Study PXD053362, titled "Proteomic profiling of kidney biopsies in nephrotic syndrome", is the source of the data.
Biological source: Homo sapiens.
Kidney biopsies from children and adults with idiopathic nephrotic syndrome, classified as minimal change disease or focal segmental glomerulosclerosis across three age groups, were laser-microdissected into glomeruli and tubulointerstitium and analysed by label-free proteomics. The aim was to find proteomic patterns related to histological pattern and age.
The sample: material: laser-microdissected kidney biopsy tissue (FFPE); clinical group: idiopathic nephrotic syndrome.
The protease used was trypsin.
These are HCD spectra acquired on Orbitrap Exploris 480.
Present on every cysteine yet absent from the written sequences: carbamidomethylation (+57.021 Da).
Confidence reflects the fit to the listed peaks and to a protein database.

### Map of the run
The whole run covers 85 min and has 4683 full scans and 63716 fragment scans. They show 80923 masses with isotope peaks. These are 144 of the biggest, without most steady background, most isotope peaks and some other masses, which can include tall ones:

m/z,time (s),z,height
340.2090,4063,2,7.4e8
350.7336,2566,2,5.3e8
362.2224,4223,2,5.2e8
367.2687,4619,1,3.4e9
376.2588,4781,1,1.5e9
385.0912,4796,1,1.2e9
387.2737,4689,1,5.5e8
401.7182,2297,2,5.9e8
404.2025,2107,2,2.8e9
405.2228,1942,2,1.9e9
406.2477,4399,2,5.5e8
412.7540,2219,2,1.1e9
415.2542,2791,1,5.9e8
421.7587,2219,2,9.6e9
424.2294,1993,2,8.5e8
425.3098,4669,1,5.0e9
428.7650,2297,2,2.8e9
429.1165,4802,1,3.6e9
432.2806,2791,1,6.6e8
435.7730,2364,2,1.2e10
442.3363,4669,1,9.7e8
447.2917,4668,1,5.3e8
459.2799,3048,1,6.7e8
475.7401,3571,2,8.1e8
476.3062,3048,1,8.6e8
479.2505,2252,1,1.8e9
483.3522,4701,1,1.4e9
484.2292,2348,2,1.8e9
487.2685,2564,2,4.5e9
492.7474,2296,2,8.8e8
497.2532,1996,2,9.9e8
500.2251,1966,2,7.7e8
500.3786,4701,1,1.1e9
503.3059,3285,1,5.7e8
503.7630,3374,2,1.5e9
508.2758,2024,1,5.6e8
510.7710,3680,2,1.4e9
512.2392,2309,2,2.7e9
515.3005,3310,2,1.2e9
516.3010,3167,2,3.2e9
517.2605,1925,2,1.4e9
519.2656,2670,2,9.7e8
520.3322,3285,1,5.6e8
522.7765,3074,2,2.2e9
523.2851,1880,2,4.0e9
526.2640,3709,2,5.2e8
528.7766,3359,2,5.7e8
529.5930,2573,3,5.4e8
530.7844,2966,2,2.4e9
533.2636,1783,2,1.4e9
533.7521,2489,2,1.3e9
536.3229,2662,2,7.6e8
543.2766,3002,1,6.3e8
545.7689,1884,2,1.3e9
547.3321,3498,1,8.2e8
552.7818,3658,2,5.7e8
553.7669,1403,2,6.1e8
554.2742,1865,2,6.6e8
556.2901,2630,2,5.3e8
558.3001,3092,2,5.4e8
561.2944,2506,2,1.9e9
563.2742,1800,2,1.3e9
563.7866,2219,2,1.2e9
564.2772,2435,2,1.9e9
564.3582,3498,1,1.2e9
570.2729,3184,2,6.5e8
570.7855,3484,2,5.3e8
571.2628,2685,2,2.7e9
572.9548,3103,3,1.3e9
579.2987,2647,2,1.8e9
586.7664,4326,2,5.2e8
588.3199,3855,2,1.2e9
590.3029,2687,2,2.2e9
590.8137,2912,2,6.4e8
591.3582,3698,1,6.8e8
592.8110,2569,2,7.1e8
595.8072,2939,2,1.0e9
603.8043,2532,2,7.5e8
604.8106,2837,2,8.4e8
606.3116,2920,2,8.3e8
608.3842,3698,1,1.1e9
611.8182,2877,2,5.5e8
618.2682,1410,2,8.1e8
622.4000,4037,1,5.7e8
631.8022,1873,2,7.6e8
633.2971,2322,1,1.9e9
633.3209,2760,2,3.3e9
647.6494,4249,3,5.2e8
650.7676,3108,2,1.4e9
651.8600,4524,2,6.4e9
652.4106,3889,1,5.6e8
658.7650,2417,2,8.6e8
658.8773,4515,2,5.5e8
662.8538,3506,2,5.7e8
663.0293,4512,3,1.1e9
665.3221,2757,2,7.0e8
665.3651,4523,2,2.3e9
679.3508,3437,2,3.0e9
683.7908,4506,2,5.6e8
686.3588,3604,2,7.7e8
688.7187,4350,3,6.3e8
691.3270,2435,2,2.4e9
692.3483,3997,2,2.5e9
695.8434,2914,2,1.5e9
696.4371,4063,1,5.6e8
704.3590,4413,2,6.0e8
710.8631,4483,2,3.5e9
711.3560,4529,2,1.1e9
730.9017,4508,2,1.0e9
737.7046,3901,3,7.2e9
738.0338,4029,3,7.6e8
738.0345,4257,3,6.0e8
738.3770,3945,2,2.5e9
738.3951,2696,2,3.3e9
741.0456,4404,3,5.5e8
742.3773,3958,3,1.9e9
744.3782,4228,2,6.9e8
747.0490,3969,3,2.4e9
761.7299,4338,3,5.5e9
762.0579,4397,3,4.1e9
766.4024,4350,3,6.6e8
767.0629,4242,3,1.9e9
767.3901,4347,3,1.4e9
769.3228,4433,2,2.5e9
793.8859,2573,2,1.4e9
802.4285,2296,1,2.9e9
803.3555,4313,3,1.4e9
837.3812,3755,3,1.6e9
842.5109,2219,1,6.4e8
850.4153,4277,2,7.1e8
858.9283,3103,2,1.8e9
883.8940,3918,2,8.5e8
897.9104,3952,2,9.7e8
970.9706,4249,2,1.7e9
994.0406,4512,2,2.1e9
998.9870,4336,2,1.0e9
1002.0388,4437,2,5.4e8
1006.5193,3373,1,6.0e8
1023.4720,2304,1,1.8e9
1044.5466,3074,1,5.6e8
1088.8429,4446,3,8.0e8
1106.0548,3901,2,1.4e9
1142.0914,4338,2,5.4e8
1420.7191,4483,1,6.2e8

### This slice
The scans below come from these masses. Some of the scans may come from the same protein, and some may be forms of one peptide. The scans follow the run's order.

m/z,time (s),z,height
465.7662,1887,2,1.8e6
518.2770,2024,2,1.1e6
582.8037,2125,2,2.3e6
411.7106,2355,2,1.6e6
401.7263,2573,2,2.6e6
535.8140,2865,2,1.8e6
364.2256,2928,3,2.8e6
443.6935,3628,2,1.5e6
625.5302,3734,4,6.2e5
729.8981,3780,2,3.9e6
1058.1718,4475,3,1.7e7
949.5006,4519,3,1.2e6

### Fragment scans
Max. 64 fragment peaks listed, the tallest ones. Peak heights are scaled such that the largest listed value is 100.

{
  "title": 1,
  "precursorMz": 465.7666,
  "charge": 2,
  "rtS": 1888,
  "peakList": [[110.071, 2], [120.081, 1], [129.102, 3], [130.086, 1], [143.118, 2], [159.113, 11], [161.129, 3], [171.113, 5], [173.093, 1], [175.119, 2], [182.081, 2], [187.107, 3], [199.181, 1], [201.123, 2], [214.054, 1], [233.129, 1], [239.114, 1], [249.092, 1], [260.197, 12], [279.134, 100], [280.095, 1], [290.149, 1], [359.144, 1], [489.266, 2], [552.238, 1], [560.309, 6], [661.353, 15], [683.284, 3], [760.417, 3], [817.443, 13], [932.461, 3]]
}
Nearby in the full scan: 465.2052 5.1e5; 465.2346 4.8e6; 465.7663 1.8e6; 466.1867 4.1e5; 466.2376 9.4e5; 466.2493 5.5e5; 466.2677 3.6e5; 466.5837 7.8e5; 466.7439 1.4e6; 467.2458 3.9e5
Ions assigned: nothing assigned
Leading candidate: no peptide assigned

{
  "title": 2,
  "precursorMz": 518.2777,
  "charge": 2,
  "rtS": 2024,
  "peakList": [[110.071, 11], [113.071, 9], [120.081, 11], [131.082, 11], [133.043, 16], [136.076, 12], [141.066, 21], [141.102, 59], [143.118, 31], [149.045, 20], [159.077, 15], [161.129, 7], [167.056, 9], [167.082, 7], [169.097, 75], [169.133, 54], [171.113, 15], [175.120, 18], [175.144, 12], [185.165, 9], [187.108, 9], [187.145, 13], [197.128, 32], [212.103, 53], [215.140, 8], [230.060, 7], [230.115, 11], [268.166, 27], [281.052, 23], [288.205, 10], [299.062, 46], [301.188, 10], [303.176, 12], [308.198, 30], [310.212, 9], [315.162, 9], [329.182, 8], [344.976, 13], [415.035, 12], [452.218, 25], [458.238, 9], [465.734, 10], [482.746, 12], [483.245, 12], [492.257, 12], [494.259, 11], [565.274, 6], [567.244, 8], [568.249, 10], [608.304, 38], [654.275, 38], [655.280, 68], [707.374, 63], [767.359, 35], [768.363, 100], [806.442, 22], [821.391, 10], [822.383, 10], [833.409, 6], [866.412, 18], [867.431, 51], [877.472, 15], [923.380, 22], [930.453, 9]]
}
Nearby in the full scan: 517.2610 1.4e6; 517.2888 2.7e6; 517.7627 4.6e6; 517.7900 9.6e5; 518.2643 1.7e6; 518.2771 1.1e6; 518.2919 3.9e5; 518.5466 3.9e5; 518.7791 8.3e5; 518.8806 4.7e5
Ions assigned: nothing assigned
Leading candidate: unassigned

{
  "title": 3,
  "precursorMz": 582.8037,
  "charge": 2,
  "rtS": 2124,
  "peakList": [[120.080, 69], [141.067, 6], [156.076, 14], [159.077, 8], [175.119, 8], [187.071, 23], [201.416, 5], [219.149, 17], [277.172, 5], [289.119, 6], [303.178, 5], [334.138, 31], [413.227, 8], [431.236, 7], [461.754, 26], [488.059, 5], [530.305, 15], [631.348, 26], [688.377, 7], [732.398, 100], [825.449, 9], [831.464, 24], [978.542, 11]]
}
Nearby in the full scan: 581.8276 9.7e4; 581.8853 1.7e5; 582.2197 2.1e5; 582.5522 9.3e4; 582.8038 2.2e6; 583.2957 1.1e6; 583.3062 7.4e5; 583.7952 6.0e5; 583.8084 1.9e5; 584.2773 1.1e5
Ions assigned:
mz,ion
175.119,y1 +R
303.178,y2 +Q
431.236,y3 +Q
530.305,y4 +V
631.348,y5 +T
732.398,y6 +T
831.464,y7 +V
978.542,y8 +F
187.071,b2 +GE
334.138,b3 +F
413.227,y3-H2O
159.077,a2
120.080,Imm-F
Leading candidate: GEFVTTVQQR - 99%
Protein: Malate dehydrogenase, cytoplasmic (MDH1, P40925)

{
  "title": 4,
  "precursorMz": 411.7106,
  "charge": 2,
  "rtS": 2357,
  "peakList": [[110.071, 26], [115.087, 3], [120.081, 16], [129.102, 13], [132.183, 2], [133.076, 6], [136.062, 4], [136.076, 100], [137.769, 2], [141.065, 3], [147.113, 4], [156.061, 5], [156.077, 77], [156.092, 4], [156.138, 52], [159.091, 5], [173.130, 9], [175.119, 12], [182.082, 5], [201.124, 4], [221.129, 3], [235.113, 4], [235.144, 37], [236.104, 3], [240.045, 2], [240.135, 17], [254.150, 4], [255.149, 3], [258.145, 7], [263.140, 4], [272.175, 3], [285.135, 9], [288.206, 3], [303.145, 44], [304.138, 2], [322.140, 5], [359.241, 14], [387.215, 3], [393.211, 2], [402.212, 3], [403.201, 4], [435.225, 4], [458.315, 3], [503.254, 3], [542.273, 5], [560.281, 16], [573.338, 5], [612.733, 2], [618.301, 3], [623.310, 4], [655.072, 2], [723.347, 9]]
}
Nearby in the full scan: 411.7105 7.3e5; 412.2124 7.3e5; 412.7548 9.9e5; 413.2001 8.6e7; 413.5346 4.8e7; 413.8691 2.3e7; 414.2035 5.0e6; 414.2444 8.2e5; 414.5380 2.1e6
Ions assigned:
mz,ion
156.077,y1 +H
303.145,y2 +F
402.212,y3 +V
503.254,y4 +T
560.281,y5 +G
723.347,y6 +Y
263.140,b2 +VY
285.135,y2-H2O
542.273,y5-H2O
235.144,a2
403.201,prec-NH3++
173.130,internal TV-CO
201.124,internal TV
240.135,internal GTV-H2O
258.145,internal GTV
322.140,internal YGT
110.071,Imm-H
120.081,Imm-F
136.076,Imm-Y
Leading candidate: VYGTVFH - 99%
Protein: Glycine N-acyltransferase (GLYAT, Q6IB77)

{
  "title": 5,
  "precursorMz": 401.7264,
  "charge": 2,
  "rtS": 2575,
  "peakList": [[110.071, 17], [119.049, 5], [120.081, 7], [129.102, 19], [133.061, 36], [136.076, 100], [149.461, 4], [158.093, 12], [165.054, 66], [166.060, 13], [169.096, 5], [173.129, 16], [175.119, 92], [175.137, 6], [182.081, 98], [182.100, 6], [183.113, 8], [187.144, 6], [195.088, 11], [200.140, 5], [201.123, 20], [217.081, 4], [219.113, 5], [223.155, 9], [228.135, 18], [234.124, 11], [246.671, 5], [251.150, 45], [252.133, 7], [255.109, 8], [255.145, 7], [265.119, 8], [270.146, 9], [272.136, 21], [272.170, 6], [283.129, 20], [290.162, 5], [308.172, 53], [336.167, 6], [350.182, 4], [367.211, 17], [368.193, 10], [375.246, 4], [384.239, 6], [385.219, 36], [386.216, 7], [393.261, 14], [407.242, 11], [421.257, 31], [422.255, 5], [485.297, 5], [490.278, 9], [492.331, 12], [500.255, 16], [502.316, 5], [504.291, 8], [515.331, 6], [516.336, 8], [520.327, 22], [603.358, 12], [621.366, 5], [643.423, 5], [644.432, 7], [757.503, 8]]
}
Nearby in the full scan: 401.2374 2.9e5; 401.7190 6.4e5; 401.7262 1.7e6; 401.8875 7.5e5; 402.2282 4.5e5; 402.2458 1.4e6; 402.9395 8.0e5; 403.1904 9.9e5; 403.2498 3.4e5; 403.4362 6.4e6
Ions assigned:
mz,ion
182.081,y1 +Y
283.129,y2 +T
251.150,b2 +LH
308.172,b3 +G
421.257,b4 +L
520.327,b5 +V
621.366,b6 +T
265.119,y2-H2O
290.162,b3-H2O
502.316,b5-H2O
603.358,b6-H2O
223.155,a2
393.261,a4
492.331,a5
407.242,internal HGLV
110.071,Imm-H
136.076,Imm-Y
Leading candidate: LHGLVTY - 95%
Protein: Glycine N-acyltransferase (GLYAT, Q6IB77)

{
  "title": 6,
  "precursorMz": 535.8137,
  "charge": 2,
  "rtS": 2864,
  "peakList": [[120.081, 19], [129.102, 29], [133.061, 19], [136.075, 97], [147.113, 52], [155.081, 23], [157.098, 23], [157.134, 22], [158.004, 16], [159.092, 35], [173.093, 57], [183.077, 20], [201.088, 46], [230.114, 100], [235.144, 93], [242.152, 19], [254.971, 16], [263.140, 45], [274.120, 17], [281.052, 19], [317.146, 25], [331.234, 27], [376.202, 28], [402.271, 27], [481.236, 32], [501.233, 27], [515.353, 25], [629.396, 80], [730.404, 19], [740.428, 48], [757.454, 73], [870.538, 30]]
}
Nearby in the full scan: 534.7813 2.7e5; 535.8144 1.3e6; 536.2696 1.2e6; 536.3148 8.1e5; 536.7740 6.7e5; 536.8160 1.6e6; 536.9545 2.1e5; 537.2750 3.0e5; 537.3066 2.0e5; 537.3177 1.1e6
Ions assigned:
mz,ion
147.113,y1 +K
331.234,y3 +AI
402.271,y4 +A
515.353,y5 +L
629.396,y6 +N
757.454,y7 +Q
870.538,y8 +I
201.088,b2 +EA
129.102,y1-H2O
740.428,y7-NH3
183.077,b2-H2O
173.093,a2
Leading candidate: EAIQNLAAIK - 99%
Protein: Glycine N-acyltransferase (GLYAT, Q6IB77)

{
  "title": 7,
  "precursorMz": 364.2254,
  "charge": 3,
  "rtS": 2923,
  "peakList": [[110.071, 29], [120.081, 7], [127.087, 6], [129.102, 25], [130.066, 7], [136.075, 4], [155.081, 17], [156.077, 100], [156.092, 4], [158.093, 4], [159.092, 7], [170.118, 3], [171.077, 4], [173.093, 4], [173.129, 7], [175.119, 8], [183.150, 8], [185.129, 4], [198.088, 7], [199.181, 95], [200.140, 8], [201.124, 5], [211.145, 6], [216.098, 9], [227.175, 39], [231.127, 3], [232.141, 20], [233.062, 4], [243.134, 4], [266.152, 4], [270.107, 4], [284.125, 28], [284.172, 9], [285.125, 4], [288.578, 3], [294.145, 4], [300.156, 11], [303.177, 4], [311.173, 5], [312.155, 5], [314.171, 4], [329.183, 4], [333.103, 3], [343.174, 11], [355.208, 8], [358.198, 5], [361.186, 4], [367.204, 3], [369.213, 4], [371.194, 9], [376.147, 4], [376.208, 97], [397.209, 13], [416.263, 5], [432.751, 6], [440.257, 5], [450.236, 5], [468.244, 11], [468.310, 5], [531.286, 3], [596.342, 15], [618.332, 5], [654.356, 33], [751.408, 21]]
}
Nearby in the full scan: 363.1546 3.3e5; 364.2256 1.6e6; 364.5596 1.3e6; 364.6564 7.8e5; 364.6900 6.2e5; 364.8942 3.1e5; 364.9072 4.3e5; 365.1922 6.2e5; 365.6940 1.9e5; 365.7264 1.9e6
Ions assigned:
mz,ion
156.077,y1 +H
284.172,y2 +K
355.208,y3 +A
654.356,y6 +GEL
751.408,y7 +P
376.208,y7++
432.751,y8++ +L
227.175,b2 +LL
367.204,y7-H2O++
199.181,a2
127.087,internal PG-CO
155.081,internal PG
183.150,internal LP-CO
185.129,internal LA
200.140,internal AK
211.145,internal LP
243.134,internal EL
284.125,internal PGE
300.156,internal GEL
314.171,internal ELA
371.194,internal GELA
397.209,internal LPGE
468.244,internal PGELA
596.342,internal PGELAK
110.071,Imm-H
Leading candidate: LLLPGELAKH - 99%
Protein: Histone H2B type 1-D (H2BC5, P58876) (or a close relative)

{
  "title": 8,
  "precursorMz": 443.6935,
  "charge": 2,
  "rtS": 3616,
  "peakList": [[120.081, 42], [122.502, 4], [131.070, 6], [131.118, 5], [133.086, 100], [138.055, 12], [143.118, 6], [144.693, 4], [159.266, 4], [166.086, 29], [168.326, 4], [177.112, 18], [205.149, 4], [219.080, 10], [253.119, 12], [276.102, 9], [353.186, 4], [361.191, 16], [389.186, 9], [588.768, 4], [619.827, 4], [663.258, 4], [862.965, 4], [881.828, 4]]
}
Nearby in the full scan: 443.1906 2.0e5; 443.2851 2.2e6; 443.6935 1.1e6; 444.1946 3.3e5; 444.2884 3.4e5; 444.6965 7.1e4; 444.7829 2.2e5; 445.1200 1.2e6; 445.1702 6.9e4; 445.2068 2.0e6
Ions assigned:
mz,ion
166.086,y1 +F
253.119,y2 +S
219.080,b2 +AM(ox)
276.102,b3 +G
389.186,b4 +I
361.191,a4
120.081,Imm-F
Leading candidate: AM(ox)GIMNSF - 99%
Protein: Histone H2B type 1-D (H2BC5, P58876) (or a close relative)

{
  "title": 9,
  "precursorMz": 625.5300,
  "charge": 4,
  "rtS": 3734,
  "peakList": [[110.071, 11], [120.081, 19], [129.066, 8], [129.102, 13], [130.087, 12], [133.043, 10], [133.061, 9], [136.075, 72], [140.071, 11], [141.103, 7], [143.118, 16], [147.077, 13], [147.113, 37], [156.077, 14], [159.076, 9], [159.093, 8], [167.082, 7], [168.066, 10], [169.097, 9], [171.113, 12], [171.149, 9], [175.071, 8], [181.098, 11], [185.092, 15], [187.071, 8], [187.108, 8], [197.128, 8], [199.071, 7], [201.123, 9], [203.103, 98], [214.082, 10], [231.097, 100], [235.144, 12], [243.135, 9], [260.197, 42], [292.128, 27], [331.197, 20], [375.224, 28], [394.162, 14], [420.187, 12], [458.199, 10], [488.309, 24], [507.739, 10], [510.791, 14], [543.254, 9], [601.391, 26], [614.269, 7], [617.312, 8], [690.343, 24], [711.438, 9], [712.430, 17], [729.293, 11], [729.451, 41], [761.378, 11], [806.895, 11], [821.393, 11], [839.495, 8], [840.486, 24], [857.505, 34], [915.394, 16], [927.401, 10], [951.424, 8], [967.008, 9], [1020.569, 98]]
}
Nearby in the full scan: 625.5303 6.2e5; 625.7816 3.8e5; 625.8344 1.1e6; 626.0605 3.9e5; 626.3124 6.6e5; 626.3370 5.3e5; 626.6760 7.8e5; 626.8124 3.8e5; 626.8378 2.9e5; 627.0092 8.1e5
Ions assigned:
mz,ion
156.077,y1 +H
614.269,y5
729.293,y6 +D
915.394,y8 +SV
458.199,y8++
507.739,y9++ +V
543.254,y10++ +A
927.401,b8
110.071,Imm-H
120.081,Imm-F
133.043,Imm-C(cam)
Leading candidate: ANEFHDVNCEVVAVSVDSHFSH - 90%
Protein: Thioredoxin-dependent peroxide reductase, mitochondrial (PRDX3, P30048)

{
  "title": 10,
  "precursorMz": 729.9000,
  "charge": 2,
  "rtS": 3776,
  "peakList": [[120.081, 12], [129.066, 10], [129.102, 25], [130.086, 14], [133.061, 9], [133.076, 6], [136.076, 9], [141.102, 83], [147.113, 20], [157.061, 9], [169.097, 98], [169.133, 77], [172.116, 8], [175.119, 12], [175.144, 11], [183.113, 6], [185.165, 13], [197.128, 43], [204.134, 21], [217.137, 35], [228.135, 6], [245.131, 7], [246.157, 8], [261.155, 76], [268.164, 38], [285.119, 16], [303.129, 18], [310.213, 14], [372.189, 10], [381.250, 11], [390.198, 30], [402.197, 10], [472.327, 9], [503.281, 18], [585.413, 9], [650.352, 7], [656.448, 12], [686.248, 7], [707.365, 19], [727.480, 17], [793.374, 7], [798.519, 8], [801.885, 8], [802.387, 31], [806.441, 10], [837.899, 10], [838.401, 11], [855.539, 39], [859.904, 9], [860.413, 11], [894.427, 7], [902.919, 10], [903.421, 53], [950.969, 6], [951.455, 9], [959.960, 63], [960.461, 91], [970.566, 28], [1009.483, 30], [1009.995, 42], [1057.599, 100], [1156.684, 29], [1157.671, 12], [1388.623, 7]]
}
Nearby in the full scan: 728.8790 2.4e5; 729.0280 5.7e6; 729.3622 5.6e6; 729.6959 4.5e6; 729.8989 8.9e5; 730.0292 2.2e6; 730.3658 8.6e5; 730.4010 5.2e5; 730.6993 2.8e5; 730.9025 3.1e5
Ions assigned:
mz,ion
175.119,y1 +R
246.157,y2 +A
472.327,y4 +LL
585.413,y5 +I
656.448,y6 +A
727.480,y7 +A
798.519,y8 +A
855.539,y9 +G
970.566,y10 +D
1057.599,y11 +S
303.129,b3 +SSQ
402.197,b4 +V
157.061,b2-H2O
285.119,b3-H2O
Leading candidate: SSQVSDGAAAILLAR - 99%
Protein: 3-ketoacyl-CoA thiolase, peroxisomal (ACAA1, P09110)

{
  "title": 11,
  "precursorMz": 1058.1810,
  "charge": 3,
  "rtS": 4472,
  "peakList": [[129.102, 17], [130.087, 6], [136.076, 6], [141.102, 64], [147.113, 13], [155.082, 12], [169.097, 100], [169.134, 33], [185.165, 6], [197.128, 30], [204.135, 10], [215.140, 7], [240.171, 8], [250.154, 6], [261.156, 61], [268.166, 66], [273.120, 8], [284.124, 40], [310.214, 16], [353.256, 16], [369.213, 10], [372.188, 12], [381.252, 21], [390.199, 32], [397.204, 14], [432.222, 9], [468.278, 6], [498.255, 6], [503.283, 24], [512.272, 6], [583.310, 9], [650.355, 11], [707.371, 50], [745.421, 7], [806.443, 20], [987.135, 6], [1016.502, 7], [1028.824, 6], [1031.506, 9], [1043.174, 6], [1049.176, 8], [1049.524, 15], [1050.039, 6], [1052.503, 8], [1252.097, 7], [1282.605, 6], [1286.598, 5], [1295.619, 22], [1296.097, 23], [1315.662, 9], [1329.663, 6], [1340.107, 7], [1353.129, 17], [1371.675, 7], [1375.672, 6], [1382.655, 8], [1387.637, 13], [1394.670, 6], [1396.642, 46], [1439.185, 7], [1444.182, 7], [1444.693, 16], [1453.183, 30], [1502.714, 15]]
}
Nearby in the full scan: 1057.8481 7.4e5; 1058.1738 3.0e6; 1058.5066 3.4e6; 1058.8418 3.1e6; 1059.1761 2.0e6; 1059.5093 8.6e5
Ions assigned:
mz,ion
147.113,y1 +K
204.135,y2 +G
498.255,b5
1052.503,b19++
129.102,y1-H2O
130.087,y1-NH3
136.076,Imm-Y
Leading candidate: ISSLN(-nh3)SVHCKHIEEGGESRYM(ox)ITDIIGK - 30%; FYVCPAVLGSQRFSSGRHYWEVEVGNK - 10%
Another sequence also explains some of the peaks.
Protein: Acetyl-CoA carboxylase 2 (ACACB, O00763), if the peptide is right

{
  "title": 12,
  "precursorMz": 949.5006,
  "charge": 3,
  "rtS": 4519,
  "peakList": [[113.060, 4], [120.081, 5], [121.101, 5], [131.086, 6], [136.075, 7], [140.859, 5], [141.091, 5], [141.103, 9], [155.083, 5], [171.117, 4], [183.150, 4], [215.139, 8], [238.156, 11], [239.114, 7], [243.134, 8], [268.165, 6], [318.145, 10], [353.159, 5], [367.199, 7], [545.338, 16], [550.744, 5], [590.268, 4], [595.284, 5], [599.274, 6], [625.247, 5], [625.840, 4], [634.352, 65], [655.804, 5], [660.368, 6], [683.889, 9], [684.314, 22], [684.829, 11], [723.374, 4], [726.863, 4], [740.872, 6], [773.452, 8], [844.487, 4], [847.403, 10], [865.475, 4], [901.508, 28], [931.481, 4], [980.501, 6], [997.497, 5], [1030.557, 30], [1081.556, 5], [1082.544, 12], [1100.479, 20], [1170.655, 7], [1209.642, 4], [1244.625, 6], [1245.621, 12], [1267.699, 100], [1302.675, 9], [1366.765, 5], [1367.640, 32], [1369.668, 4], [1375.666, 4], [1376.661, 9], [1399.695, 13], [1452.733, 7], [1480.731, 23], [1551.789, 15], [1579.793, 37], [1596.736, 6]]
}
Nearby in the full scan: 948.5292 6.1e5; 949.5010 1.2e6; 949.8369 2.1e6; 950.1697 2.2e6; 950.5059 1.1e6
Ions assigned: nothing assigned
Leading candidate: no reliable match

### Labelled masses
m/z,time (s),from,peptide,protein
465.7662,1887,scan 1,not assigned,-
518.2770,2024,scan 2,not assigned,-
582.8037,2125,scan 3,GEFVTTVQQR,MDH1
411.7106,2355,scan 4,VYGTVFH,GLYAT
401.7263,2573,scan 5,LHGLVTY,GLYAT
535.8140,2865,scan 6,EAIQNLAAIK,GLYAT
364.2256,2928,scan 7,LLLPGELAKH,H2BC5 (or a close relative)
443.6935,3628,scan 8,AM(ox)GIMNSF,H2BC5 (or a close relative)
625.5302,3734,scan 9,ANEFHDVNCEVVAVSVDSHFSH,PRDX3
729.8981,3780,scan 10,SSQVSDGAAAILLAR,ACAA1
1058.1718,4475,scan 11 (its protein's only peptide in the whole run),ISSLN(-nh3)SVHCKHIEEGGESRYM(ox)ITDIIGK (only a guess),"ACACB, if the peptide is right (rests on one peptide)"
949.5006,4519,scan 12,not assigned,-

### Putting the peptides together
- Scans 4, 5 and 6: 3 peptides of Glycine N-acyltransferase (GLYAT, Q6IB77). These scans cover residues 28-34, 113-122 and 239-245 of its 296 residues.
- Scans 7 and 8: 2 peptides of Histone H2B type 1-D (H2BC5, P58876). These scans cover residues 59-66 and 101-110 of its 126 residues. Each could also come from a close relative.